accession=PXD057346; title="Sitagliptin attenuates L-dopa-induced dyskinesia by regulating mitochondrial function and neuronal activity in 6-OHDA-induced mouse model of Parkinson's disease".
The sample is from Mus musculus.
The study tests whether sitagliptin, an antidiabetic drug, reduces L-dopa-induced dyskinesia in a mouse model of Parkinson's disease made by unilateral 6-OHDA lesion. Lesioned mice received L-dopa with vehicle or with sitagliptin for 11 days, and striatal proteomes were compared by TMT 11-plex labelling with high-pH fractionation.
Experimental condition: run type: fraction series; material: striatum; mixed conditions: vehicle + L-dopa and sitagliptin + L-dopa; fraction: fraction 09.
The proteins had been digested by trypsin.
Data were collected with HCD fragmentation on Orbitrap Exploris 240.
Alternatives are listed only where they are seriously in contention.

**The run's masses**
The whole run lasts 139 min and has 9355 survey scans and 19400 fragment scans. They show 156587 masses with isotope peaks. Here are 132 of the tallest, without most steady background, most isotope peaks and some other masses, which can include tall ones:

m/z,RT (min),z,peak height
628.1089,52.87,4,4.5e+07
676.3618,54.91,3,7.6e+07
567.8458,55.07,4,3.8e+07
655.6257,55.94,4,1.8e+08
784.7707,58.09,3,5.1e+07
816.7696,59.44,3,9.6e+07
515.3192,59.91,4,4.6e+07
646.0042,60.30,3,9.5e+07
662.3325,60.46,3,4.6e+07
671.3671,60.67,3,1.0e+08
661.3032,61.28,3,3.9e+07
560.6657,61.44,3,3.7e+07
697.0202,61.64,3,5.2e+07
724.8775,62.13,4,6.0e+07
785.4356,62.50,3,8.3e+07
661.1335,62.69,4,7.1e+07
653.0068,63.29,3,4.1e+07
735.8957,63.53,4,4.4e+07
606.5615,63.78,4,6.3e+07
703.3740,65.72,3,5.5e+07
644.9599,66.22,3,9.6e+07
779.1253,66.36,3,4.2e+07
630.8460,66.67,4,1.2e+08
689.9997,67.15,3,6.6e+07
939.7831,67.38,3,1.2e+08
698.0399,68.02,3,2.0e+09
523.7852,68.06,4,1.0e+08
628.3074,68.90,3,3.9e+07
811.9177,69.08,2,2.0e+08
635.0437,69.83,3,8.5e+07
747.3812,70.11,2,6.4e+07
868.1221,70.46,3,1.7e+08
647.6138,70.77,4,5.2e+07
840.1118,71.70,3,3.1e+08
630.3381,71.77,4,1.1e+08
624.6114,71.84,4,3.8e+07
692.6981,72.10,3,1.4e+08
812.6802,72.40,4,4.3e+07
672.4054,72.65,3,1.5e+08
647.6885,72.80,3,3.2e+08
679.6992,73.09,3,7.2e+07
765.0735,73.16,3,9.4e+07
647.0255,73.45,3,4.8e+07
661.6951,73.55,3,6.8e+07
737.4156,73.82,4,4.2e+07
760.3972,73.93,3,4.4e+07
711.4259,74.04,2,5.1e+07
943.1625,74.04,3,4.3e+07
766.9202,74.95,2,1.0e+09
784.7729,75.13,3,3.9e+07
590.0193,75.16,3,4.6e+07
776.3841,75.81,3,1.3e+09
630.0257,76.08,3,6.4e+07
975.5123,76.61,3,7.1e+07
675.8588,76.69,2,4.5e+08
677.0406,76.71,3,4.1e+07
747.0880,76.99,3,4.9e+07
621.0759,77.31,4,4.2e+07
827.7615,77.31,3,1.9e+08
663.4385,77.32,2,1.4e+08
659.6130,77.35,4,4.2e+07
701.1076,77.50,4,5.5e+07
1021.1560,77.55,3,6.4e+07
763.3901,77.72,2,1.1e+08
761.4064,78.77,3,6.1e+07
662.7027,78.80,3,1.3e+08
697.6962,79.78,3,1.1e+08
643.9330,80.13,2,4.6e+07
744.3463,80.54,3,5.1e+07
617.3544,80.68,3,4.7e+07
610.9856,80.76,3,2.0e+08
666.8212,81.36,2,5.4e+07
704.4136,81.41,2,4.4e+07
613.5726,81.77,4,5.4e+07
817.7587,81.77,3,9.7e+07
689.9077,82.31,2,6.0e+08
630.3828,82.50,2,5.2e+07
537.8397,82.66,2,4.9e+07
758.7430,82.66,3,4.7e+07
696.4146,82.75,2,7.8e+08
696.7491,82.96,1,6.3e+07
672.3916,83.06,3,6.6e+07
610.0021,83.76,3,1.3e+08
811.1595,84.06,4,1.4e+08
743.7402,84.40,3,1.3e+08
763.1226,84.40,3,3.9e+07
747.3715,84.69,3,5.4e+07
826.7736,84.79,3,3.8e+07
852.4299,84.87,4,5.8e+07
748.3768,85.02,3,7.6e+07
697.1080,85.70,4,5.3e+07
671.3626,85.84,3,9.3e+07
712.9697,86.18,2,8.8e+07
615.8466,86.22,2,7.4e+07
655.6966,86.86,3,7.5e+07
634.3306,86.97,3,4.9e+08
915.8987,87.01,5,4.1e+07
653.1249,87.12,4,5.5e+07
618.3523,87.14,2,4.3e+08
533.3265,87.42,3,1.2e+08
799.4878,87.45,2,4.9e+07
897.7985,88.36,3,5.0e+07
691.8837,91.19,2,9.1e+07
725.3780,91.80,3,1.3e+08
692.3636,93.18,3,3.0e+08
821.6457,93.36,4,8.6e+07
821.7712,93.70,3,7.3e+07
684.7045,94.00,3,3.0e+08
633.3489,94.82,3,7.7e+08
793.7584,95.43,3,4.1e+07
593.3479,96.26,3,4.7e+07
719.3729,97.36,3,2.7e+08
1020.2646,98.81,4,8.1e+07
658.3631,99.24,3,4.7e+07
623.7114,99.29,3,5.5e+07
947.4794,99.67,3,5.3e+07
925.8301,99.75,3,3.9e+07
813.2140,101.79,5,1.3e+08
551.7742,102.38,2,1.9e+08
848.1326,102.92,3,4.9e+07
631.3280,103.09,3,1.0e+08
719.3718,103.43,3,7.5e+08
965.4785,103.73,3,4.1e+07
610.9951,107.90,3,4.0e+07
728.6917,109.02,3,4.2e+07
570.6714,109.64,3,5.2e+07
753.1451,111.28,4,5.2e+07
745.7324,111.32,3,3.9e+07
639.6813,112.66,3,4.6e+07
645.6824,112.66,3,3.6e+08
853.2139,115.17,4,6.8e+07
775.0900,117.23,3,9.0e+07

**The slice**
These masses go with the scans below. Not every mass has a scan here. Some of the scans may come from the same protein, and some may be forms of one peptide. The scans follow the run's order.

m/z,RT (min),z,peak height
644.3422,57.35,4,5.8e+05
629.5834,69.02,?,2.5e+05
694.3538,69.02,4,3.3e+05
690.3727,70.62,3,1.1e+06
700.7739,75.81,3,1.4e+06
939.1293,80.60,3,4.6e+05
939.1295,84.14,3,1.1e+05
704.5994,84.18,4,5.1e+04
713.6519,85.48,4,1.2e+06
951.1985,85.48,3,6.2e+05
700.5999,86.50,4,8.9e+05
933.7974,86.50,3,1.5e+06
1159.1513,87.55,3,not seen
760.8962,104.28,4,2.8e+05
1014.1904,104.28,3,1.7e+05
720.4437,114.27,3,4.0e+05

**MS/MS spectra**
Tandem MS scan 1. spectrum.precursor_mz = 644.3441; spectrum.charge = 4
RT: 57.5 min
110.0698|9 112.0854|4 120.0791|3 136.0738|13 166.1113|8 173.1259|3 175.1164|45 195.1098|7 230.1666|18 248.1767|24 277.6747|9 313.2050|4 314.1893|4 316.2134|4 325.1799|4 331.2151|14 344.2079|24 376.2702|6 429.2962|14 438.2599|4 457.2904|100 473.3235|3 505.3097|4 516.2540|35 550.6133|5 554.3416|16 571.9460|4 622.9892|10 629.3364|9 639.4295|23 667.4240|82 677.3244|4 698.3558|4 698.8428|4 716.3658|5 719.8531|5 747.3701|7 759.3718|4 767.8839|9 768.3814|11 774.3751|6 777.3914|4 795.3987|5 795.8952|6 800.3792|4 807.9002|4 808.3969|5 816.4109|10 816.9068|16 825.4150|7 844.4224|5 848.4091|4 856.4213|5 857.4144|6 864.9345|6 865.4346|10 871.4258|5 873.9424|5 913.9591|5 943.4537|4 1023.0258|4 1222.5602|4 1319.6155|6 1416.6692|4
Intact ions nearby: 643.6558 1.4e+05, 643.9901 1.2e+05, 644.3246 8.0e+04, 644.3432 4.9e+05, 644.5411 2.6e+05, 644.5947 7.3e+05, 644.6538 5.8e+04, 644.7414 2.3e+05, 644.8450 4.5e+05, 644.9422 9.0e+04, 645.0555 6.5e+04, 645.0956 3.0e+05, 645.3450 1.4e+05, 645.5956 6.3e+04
Interpreted peaks: {"y(1) +R": 175.1164, "y(2) +R": 331.2151, "y(2)(2+)": 166.1113, "y(15)(2+)": 857.4144, "y(15)(3+)": 571.9460, "b(1) +(+229.16)-N": 344.2079, "b(2) +L": 457.2904, "b(3) +P": 554.3416, "b(4) +L": 667.4240, "y(2)-H2O": 313.2050, "y(2)-NH3": 314.1893, "y(14)-NH3(2+)": 800.3792, "y(15)-CH4SO(2+)": 825.4150, "y(15)-H2O(2+)": 848.4091, "a(1)": 316.2134, "a(2)": 429.2962, "a(4)": 639.4295, "internal-PP": 195.1098, "Imm-R-NH3": 112.0854, "Imm-Y": 136.0738, "tag ion": 230.1666}
Best match: (+229.16)-NLPLPPPPPPRGGDLM(+15.99)AYDRR, probability 90%
From: Heterogeneous nuclear ribonucleoprotein K (Hnrnpk, P61979)

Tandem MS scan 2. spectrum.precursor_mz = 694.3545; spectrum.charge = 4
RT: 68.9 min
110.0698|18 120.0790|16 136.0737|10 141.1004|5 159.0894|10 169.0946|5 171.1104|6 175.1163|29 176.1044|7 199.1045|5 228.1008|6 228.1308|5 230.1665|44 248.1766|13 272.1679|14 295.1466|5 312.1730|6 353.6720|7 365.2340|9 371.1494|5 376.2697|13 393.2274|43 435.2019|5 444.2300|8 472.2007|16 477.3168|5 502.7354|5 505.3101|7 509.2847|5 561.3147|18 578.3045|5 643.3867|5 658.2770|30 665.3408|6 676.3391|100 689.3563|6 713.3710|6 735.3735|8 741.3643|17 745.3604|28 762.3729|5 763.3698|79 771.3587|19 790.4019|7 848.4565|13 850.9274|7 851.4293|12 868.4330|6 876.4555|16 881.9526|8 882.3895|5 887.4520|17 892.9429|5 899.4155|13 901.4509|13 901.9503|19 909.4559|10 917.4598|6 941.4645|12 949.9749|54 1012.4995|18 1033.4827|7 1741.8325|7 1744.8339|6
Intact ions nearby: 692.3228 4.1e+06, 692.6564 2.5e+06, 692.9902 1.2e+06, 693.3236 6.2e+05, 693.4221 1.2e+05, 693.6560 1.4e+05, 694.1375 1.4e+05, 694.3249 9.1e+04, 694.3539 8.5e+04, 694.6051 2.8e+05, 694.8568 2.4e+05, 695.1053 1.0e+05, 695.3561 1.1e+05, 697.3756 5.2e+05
Interpreted peaks: {"y(1) +R": 175.1163, "y(2) +H": 312.1730, "y(3) +C(+57.02)": 472.2007, "y(4) +W": 658.2770, "y(5) +L": 771.3587, "y(6) +Q": 899.4155, "y(7) +L": 1012.4995, "y(11)(2+)": 850.9274, "y(12)(2+) +T": 901.4509, "y(13)(2+) +P": 949.9749, "y(17)(3+)": 762.3729, "b(1) +(+229.16)-Y": 393.2274, "b(3) +PA": 561.3147, "b(4) +D": 676.3391, "b(5) +S": 763.3698, "b(6) +L": 876.4555, "b(12)(2+)": 881.9526, "y(2)-NH3": 295.1466, "y(6)-NH3": 882.3895, "y(12)-NH3(2+)": 892.9429, "y(13)-NH3(2+)": 941.4645, "b(5)-H2O": 745.3604, "a(1)": 365.2340, "a(5)": 735.3735, "a(6)": 848.4565, "internal-PA-CO": 141.1004, "internal-PA": 169.0946, "internal-PT-CO": 171.1104, "internal-PT": 199.1045, "internal-PADS": 371.1494, "internal-PTSK(+229.16)": 643.3867, "internal-SK(+229.16)ED": 689.3563, "internal-PTSK(+229.16)ED": 887.4520, "Imm-H": 110.0698, "Imm-Y": 136.0737, "Imm-W": 159.0894, "tag ion": 230.1665, "y(11)(2+)+i": 851.4293, "y(12)(2+)+i": 901.9503}
Best match: (+229.16)-YPADSLPTSK(+229.16)EDLQLWC(+57.02)HR, probability 99%
From: Lysocardiolipin acyltransferase 1 (Lclat1, Q3UN02)

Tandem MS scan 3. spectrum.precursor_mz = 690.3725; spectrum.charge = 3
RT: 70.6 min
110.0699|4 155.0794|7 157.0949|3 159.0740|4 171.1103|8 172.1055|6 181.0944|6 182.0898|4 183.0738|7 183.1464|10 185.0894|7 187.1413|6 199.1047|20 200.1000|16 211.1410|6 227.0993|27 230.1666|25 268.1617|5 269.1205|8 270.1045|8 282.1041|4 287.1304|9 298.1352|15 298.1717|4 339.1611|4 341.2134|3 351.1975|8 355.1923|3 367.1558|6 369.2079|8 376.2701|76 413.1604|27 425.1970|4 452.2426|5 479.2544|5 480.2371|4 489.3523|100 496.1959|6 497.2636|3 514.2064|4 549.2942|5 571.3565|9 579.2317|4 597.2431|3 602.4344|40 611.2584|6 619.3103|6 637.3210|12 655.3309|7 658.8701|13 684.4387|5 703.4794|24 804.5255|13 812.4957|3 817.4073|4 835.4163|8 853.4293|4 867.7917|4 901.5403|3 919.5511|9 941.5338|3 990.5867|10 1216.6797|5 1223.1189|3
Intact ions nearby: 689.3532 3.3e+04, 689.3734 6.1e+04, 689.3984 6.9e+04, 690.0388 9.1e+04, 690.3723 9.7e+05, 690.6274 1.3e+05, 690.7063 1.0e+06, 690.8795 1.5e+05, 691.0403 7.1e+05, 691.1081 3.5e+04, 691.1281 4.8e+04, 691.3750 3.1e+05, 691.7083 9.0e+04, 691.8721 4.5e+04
Interpreted peaks: {"y(1) +K(+229.16)": 376.2701, "y(2) +L": 489.3523, "y(3) +L": 602.4344, "y(4) +T": 703.4794, "y(5) +T": 804.5255, "y(6) +D": 919.5511, "y(7) +A": 990.5867, "y(9) +PE": 1216.6797, "b(2) +QA": 200.1000, "b(3) +S": 287.1304, "b(5) +PL": 497.2636, "b(7) +GT": 655.3309, "b(9) +PT": 853.4293, "y(6)-H2O": 901.5403, "b(2)-H2O": 182.0898, "b(2)-NH3": 183.0738, "b(3)-H2O": 269.1205, "b(3)-NH3": 270.1045, "b(4)-NH3": 367.1558, "b(5)-H2O": 479.2544, "b(5)-NH3": 480.2371, "b(7)-H2O": 637.3210, "b(9)-H2O": 835.4163, "a(2)": 172.1055, "internal-SP-CO": 157.0949, "internal-AS": 159.0740, "internal-LG": 171.1103, "internal-TP-H2O": 181.0944, "internal-PL-CO": 183.1464, "internal-SP": 185.0894, "internal-TP": 199.1047, "internal-PL": 211.1410, "internal-PE": 227.0993, "internal-PLG": 268.1617, "internal-PEA": 298.1352, "internal-SPL": 298.1717, "internal-SPLG": 355.1923, "internal-ASPL": 369.2079, "internal-PEAD": 413.1604, "internal-PTPE": 425.1970, "internal-PEADT": 514.2064, "internal-PTPEAD": 611.2584, "tag ion": 230.1666}
Best match: QASPLGTPTPEADTTLLK(+229.16), probability 99%
From: GTP-binding protein REM 2 (Rem2, Q8VEL9)

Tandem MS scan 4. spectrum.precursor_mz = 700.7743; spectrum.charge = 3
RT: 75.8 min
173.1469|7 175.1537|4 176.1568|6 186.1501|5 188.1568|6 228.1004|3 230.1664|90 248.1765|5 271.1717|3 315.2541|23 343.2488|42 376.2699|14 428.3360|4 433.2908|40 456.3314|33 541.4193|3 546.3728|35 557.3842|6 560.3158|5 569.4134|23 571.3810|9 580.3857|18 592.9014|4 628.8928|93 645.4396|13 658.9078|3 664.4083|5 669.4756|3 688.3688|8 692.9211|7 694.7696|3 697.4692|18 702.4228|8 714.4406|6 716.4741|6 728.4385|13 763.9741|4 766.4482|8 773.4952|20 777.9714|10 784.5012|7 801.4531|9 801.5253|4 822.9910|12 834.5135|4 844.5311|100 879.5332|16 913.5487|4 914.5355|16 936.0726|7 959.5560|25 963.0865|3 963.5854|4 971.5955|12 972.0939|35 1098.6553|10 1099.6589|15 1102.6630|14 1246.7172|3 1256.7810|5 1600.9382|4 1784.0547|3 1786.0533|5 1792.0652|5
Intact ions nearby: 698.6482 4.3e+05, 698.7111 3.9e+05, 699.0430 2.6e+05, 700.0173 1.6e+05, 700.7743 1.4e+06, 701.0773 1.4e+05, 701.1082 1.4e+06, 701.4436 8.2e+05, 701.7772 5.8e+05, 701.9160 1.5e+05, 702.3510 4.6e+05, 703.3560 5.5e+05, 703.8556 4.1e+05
Interpreted peaks: {"y(1) +K(+229.16)": 376.2699, "y(2) +G": 433.2908, "y(3) +I": 546.3728, "y(4) +V": 645.4396, "y(5) +A": 716.4741, "y(6) +G": 773.4952, "y(7) +A": 844.5311, "y(8) +N(+0.98)": 959.5560, "y(9)(2+) +K(+229.16)": 658.9078, "y(10)(2+) +S": 702.4228, "y(11)(2+) +Q": 766.4482, "y(12)(2+) +L": 822.9910, "y(13)(2+) +L": 879.5332, "b(1) +(+229.16)-I": 343.2488, "b(2) +L": 456.3314, "b(3) +L": 569.4134, "b(4) +Q": 697.4692, "b(5) +S": 784.5012, "b(6)(2+) +K(+229.16)": 571.3810, "b(7) +N(+0.98)": 1256.7810, "b(7)(2+)": 628.8928, "b(8)(2+) +A": 664.4083, "b(9)(2+) +G": 692.9211, "b(10)(2+) +A": 728.4385, "b(11)(2+) +V": 777.9714, "b(12)(2+) +I": 834.5135, "a(1)": 315.2541, "a(2)": 428.3360, "a(3)": 541.4193, "a(4)": 669.4756, "precursor-H2O(3+)": 694.7696, "internal-SK(+229.16)N(+0.98)": 560.3158, "internal-QSK(+229.16)N(+0.98)": 688.3688, "tag ion": 230.1664}
Best match: (+229.16)-ILLQSK(+229.16)N(+0.98)AGAVIGK(+229.16), probability 99%
From: Heterogeneous nuclear ribonucleoprotein K (Hnrnpk, P61979)

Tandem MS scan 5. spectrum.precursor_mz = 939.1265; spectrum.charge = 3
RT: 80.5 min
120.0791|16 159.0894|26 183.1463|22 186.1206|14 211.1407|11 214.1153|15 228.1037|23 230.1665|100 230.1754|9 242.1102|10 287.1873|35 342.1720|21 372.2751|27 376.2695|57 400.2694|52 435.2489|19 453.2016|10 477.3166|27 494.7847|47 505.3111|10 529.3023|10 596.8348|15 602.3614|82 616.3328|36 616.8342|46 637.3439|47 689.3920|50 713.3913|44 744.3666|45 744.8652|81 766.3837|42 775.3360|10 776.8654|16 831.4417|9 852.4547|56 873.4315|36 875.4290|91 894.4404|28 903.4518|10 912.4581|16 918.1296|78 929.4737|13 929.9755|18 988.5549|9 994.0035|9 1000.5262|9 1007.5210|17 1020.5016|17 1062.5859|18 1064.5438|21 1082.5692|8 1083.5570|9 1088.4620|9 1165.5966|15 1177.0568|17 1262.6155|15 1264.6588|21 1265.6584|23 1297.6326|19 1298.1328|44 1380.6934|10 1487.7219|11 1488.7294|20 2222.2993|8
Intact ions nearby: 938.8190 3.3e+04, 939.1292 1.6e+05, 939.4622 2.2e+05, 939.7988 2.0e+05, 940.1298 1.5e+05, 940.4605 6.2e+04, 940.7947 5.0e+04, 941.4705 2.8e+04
Interpreted peaks: {"y(1) +K(+229.16)": 376.2695, "y(2) +T": 477.3166, "y(3) +C(+57.02)": 637.3439, "y(4) +E": 766.3837, "y(5) +Q": 894.4404, "y(6) +L": 1007.5210, "y(7) +G": 1064.5438, "y(8) +T": 1165.5966, "y(9) +V": 1264.6588, "b(1) +(+229.16)-G": 287.1873, "b(2) +L": 400.2694, "b(5) +PTD": 713.3913, "b(6)(2+) +R": 435.2489, "b(11)-CH4SO": 1487.7219, "a(2)": 372.2751, "Imm-F": 120.0791, "Imm-W": 159.0894, "tag ion": 230.1665, "y(9)+i": 1265.6584}
Best match: (+229.16)-GLPTDRFM(+15.99)WSDVTGLQEC(+57.02)TK(+229.16), probability 99%
From: Tectonin beta-propeller repeat-containing protein 1 (Tecpr1, Q80VP0)

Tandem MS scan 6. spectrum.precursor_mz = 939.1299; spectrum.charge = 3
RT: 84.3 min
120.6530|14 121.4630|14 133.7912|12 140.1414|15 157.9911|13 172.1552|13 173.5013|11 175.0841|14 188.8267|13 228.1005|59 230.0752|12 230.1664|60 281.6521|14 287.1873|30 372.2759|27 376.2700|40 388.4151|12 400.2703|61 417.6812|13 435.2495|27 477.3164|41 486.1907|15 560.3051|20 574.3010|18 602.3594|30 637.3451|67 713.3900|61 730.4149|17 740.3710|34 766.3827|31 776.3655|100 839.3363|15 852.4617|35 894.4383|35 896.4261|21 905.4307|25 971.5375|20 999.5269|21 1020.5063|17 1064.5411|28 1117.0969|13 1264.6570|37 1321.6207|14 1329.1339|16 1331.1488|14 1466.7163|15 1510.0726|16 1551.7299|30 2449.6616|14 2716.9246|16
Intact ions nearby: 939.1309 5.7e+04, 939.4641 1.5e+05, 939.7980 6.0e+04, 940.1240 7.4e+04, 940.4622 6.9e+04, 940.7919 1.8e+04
Same precursor as scan 5, but 4 min later. The peaks in common include that scan's b(6)(2+), y(1), y(2), y(3), y(4), y(5), y(7) and y(9).
Interpreted peaks: {"y(1) +K(+229.16)": 376.2700, "y(2) +T": 477.3164, "y(3) +C(+57.02)": 637.3451, "y(4) +E": 766.3827, "y(5) +Q": 894.4383, "y(7) +GL": 1064.5411, "y(9) +VT": 1264.6570, "y(11) +SD": 1466.7163, "b(1) +(+229.16)-G": 287.1873, "b(2) +L": 400.2703, "b(5) +PTD": 713.3900, "b(6)(2+) +R": 435.2495, "b(11)": 1551.7299, "b(11)(2+)": 776.3655, "b(6)-NH3": 852.4617, "b(7)-NH3": 999.5269, "b(14)-NH3(2+)": 896.4261, "a(2)": 372.2759, "tag ion": 230.1664}
Best match: (+229.16)-GLPTDRFM(+15.99)WSDVTGLQEC(+57.02)TK(+229.16), probability 98%
From: Tectonin beta-propeller repeat-containing protein 1 (Tecpr1, Q80VP0)

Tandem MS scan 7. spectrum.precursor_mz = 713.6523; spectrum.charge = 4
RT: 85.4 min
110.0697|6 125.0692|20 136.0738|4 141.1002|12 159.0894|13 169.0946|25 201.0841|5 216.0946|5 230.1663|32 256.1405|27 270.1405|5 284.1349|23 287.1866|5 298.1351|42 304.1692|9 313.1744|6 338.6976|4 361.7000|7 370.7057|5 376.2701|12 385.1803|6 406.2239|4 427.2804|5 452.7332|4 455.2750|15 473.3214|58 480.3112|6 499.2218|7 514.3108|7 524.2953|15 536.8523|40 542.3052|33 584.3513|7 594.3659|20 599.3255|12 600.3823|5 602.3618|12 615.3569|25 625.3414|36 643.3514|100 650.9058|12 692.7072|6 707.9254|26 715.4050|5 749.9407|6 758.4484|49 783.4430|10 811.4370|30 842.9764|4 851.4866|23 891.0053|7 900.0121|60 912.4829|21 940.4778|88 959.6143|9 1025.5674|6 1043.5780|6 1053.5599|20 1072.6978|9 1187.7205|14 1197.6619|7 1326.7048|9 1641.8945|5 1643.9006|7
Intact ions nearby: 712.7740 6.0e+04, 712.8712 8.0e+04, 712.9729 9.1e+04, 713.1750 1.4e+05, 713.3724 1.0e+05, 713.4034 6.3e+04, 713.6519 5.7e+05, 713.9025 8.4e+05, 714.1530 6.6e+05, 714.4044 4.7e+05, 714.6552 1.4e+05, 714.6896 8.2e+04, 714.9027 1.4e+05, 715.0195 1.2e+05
Interpreted peaks: {"y(1) +K(+229.16)": 376.2701, "y(2) +P": 473.3214, "y(3) +E": 602.3618, "y(4) +K(+229.16)": 959.6143, "y(4)(2+)": 480.3112, "y(5) +L": 1072.6978, "y(5)(2+)": 536.8523, "y(6) +D": 1187.7205, "y(6)(2+)": 594.3659, "y(7)(2+) +I": 650.9058, "y(8)(2+) +N": 707.9254, "y(9)(2+) +T": 758.4484, "y(10)(2+) +W": 851.4866, "y(11)(2+) +P": 900.0121, "b(1) +(+229.16)-G": 287.1866, "b(3) +PA": 455.2750, "b(4) +S": 542.3052, "b(5) +T": 643.3514, "b(7) +PA": 811.4370, "b(8) +E": 940.4778, "b(9) +L": 1053.5599, "y(3)-H2O": 584.3513, "y(9)-NH3(2+)": 749.9407, "y(10)-NH3(2+)": 842.9764, "y(11)-H2O(2+)": 891.0053, "b(4)-H2O": 524.2953, "b(5)-H2O": 625.3414, "a(3)": 427.2804, "a(4)": 514.3108, "a(5)": 615.3569, "a(7)": 783.4430, "a(8)": 912.4829, "a(9)": 1025.5674, "internal-PA-CO": 141.1002, "internal-PA": 169.0946, "internal-AE": 201.0841, "internal-TN": 216.0946, "internal-PW-CO": 256.1405, "internal-TPA": 270.1405, "internal-PW": 284.1349, "internal-PAE": 298.1351, "internal-PWT": 385.1803, "internal-PWTN": 499.2218, "internal-LK(+229.16)E": 600.3823, "internal-DLK(+229.16)E": 715.4050, "Imm-W": 159.0894, "tag ion": 230.1663}
Best match: (+229.16)-GPASTPAELPWTNIDLK(+229.16)EPK(+229.16), probability 99%
From: Tectonin beta-propeller repeat-containing protein 1 (Tecpr1, Q80VP0)

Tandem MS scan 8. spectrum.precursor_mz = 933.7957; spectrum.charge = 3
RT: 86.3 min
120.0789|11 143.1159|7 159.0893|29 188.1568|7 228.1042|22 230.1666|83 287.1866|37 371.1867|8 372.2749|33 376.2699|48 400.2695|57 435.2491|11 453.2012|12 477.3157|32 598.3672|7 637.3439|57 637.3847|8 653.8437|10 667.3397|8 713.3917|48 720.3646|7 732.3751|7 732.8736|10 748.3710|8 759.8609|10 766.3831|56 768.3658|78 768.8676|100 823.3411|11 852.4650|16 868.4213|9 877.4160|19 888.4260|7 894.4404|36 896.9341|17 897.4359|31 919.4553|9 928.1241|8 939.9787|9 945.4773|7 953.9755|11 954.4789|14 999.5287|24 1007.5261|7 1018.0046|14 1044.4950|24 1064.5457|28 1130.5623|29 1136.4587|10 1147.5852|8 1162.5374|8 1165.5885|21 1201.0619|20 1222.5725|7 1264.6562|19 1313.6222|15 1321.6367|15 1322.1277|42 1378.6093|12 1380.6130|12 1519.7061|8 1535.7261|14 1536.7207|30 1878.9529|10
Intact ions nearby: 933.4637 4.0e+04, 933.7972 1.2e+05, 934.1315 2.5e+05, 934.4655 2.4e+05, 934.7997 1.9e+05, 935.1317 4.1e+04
Against scan 5, this peptide measures about 15.99 Da lighter. Shared peaks include scan 5's y(2), y(3), y(4), y(5), y(6), y(7), y(8) and y(9).
Interpreted peaks: {"y(1) +K(+229.16)": 376.2699, "y(2) +T": 477.3157, "y(3) +C(+57.02)": 637.3439, "y(4) +E": 766.3831, "y(5) +Q": 894.4404, "y(6) +L": 1007.5261, "y(7) +G": 1064.5457, "y(8) +T": 1165.5885, "y(9) +V": 1264.6562, "b(1) +(+229.16)-G": 287.1866, "b(2) +L": 400.2695, "b(4) +PT": 598.3672, "b(5) +D": 713.3917, "b(6)(2+) +R": 435.2491, "b(9)(2+) +FMW": 667.3397, "b(11) +SD": 1535.7261, "b(11)(2+)": 768.3658, "b(13)(2+) +VT": 868.4213, "b(14)(2+) +G": 896.9341, "y(4)-H2O": 748.3710, "y(5)-NH3": 877.4160, "y(8)-H2O": 1147.5852, "b(6)-NH3": 852.4650, "b(7)-NH3": 999.5287, "b(8)-NH3": 1130.5623, "b(11)-NH3(2+)": 759.8609, "b(14)-NH3(2+)": 888.4260, "a(2)": 372.2749, "precursor-NH3(3+)": 928.1241, "internal-LQE": 371.1867, "Imm-F": 120.0789, "Imm-W": 159.0893, "tag ion": 230.1666, "b(11)(2+)+i": 768.8676, "b(14)(2+)+i": 897.4359}
Best match: (+229.16)-GLPTDRFMWSDVTGLQEC(+57.02)TK(+229.16), probability 99%
From: Tectonin beta-propeller repeat-containing protein 1 (Tecpr1, Q80VP0)

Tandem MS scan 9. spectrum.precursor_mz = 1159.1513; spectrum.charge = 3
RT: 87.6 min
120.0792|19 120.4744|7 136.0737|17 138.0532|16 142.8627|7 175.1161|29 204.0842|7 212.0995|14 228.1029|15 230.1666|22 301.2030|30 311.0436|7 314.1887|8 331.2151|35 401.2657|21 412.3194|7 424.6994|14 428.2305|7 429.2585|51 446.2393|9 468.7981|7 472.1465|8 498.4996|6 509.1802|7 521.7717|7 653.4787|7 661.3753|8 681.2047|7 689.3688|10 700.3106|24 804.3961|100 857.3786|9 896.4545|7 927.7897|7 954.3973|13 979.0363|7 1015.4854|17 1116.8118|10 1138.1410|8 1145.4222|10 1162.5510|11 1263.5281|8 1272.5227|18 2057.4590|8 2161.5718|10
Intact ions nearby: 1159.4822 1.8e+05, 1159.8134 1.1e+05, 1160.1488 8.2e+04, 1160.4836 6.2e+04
Interpreted peaks: {"y(1) +R": 175.1161, "y(2) +R": 331.2151, "y(3) +D": 446.2393, "b(1) +(+229.16)-A": 301.2030, "b(2) +Q": 429.2585, "b(4) +PY": 689.3688, "b(5) +D": 804.3961, "b(7) +PN": 1015.4854, "b(8) +F": 1162.5510, "y(2)-NH3": 314.1887, "y(3)-H2O": 428.2305, "a(2)": 401.2657, "a(4)": 661.3753, "internal-PN": 212.0995, "internal-YDET": 509.1802, "Imm-F": 120.0792, "Imm-Y": 136.0737, "tag ion": 230.1666}
Best match: (+229.16)-AQPYDPNFYDETYDYGGFTM(+15.99)M(+15.99)FDDRR, probability 90%
From: Heterogeneous nuclear ribonucleoprotein K (Hnrnpk, P61979)

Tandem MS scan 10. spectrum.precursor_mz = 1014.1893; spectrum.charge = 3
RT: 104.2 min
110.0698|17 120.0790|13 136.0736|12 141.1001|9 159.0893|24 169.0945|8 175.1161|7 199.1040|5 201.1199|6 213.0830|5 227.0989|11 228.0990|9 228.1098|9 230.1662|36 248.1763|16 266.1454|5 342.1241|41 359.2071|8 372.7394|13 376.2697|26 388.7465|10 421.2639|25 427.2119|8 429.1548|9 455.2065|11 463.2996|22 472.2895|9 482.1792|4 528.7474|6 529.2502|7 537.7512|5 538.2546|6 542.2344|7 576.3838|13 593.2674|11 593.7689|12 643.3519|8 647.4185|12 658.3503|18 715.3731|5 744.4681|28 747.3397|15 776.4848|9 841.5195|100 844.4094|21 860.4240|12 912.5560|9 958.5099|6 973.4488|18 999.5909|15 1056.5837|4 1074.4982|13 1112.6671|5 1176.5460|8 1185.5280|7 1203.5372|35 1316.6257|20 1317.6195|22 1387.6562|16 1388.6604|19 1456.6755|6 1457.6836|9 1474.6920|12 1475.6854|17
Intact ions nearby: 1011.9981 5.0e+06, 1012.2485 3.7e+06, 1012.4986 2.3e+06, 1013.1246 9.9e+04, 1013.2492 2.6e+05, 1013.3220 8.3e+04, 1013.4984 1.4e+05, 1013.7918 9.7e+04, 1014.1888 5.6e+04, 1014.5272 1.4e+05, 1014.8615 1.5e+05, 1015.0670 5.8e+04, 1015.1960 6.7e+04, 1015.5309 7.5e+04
Interpreted peaks: {"y(1) +K(+229.16)": 376.2697, "y(2) +S": 463.2996, "y(3) +L": 576.3838, "y(4) +A": 647.4185, "y(5) +P": 744.4681, "y(5)(2+)": 372.7394, "y(6) +P": 841.5195, "y(6)(2+)": 421.2639, "y(7) +A": 912.5560, "y(8) +S": 999.5909, "y(9) +L": 1112.6671, "b(1) +(+229.16)-E": 359.2071, "b(2) +L": 472.2895, "b(4) +GE": 658.3503, "b(5) +G": 715.3731, "b(6) +E": 844.4094, "b(7) +E": 973.4488, "b(8) +T": 1074.4982, "b(9) +E": 1203.5372, "b(10) +L": 1316.6257, "b(11) +A": 1387.6562, "b(12) +S": 1474.6920, "b(9)-H2O": 1185.5280, "b(12)-H2O": 1456.6755, "internal-AP-CO": 141.1001, "internal-AP": 169.0945, "internal-PE-CO": 199.1040, "internal-LS": 201.1199, "internal-PE": 227.0989, "internal-APP": 266.1454, "internal-PED": 342.1241, "internal-SPED": 429.1548, "internal-PEDL": 455.2065, "tag ion": 230.1662, "b(10)+i": 1317.6195, "b(11)+i": 1388.6604, "b(12)-H2O+i": 1457.6836, "b(12)+i": 1475.6854}
Best match: (+229.16)-ELGEGEETELASPEDLLSAPPALSK(+229.16), probability 99%
From: Reticulophagy regulator 2 (Retreg2, Q6NS82)

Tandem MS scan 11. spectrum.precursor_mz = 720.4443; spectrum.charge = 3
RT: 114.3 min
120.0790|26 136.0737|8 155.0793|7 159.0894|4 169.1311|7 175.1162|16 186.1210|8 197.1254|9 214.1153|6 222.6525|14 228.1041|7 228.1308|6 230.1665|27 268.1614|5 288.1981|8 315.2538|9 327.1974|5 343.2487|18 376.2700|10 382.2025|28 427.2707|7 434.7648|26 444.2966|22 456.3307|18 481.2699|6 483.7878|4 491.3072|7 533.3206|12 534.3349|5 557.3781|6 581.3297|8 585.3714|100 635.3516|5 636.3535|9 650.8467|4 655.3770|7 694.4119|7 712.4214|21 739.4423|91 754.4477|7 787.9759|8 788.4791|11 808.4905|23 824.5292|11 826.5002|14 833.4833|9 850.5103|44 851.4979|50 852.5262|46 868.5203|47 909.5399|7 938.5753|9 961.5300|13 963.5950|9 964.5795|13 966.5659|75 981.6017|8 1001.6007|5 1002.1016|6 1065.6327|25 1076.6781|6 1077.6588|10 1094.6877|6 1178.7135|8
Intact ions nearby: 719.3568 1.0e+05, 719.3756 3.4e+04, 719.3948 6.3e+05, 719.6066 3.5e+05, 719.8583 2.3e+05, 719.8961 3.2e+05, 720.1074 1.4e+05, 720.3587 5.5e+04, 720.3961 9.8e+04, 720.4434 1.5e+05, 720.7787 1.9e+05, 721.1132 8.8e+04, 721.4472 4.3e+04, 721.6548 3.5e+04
Interpreted peaks: {"y(1) +R": 175.1162, "y(2) +I": 288.1981, "y(3) +R": 444.2966, "y(3)(2+)": 222.6525, "y(7)": 868.5203, "y(7)(2+)": 434.7648, "y(8) +I": 981.6017, "y(8)(2+)": 491.3072, "y(9) +L": 1094.6877, "y(14)(2+)": 787.9759, "b(1) +(+229.16)-I": 343.2487, "b(2) +L": 456.3307, "b(3) +E": 585.3714, "b(5) +PG": 739.4423, "b(6) +L": 852.5262, "b(7) +N": 966.5659, "b(8) +V": 1065.6327, "b(9) +L": 1178.7135, "y(3)-NH3": 427.2707, "y(5)-NH3": 655.3770, "y(6)-NH3": 754.4477, "y(7)-H2O": 850.5103, "y(7)-NH3": 851.4979, "y(8)-H2O": 963.5950, "y(8)-NH3": 964.5795, "y(9)-H2O": 1076.6781, "y(9)-NH3": 1077.6588, "a(1)": 315.2538, "a(3)": 557.3781, "a(6)": 824.5292, "a(7)": 938.5753, "internal-PG": 155.0793, "internal-PV-CO": 169.1311, "internal-NV-CO": 186.1210, "internal-PV": 197.1254, "internal-NV": 214.1153, "internal-LN": 228.1308, "internal-PGL": 268.1614, "internal-LNV": 327.1974, "internal-PGLN": 382.2025, "internal-PGLNV": 481.2699, "internal-PVLDR": 581.3297, "internal-PVLDRI": 694.4119, "tag ion": 230.1665, "y(14)(2+)+i": 788.4791}
Best match: (+229.16)-ILEPGLNVLIPVLDRIR, probability 99%
From: Stomatin-like protein 2, mitochondrial (Stoml2, Q99JB2)

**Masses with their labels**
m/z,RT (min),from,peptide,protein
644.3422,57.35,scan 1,(+229.16)-NLPLPPPPPPRGGDLM(+15.99)AYDRR,Hnrnpk
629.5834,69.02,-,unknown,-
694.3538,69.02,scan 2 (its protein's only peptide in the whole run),(+229.16)-YPADSLPTSK(+229.16)EDLQLWC(+57.02)HR,Lclat1 (rests on one peptide)
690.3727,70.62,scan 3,QASPLGTPTPEADTTLLK(+229.16),Rem2
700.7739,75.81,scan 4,(+229.16)-ILLQSK(+229.16)N(+0.98)AGAVIGK(+229.16),Hnrnpk
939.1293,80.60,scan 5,(+229.16)-GLPTDRFM(+15.99)WSDVTGLQEC(+57.02)TK(+229.16),Tecpr1
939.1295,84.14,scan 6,(+229.16)-GLPTDRFM(+15.99)WSDVTGLQEC(+57.02)TK(+229.16),Tecpr1
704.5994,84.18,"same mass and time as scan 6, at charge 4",(+229.16)-GLPTDRFM(+15.99)WSDVTGLQEC(+57.02)TK(+229.16),Tecpr1
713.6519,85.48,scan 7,(+229.16)-GPASTPAELPWTNIDLK(+229.16)EPK(+229.16),Tecpr1
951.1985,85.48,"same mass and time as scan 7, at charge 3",(+229.16)-GPASTPAELPWTNIDLK(+229.16)EPK(+229.16),Tecpr1
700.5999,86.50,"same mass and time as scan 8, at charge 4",(+229.16)-GLPTDRFMWSDVTGLQEC(+57.02)TK(+229.16),Tecpr1
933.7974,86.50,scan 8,(+229.16)-GLPTDRFMWSDVTGLQEC(+57.02)TK(+229.16),Tecpr1
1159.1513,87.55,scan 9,(+229.16)-AQPYDPNFYDETYDYGGFTM(+15.99)M(+15.99)FDDRR,Hnrnpk
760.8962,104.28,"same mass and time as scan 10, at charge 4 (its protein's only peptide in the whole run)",(+229.16)-ELGEGEETELASPEDLLSAPPALSK(+229.16),Retreg2 (rests on one peptide)
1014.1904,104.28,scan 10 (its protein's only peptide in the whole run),(+229.16)-ELGEGEETELASPEDLLSAPPALSK(+229.16),Retreg2 (rests on one peptide)
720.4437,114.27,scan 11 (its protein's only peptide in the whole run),(+229.16)-ILEPGLNVLIPVLDRIR,Stoml2 (rests on one peptide)

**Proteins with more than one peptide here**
- Scans 1, 4 and 9: 3 peptides of Heterogeneous nuclear ribonucleoprotein K (Hnrnpk, P61979). These scans cover residues 47-60, 222-247 and 306-326 of its 463 residues.
- Scans 5, 6, 7 and 8: 2 peptides of Tectonin beta-propeller repeat-containing protein 1 (Tecpr1, Q80VP0). These scans cover residues 482-501 and 844-863 of its 1166 residues.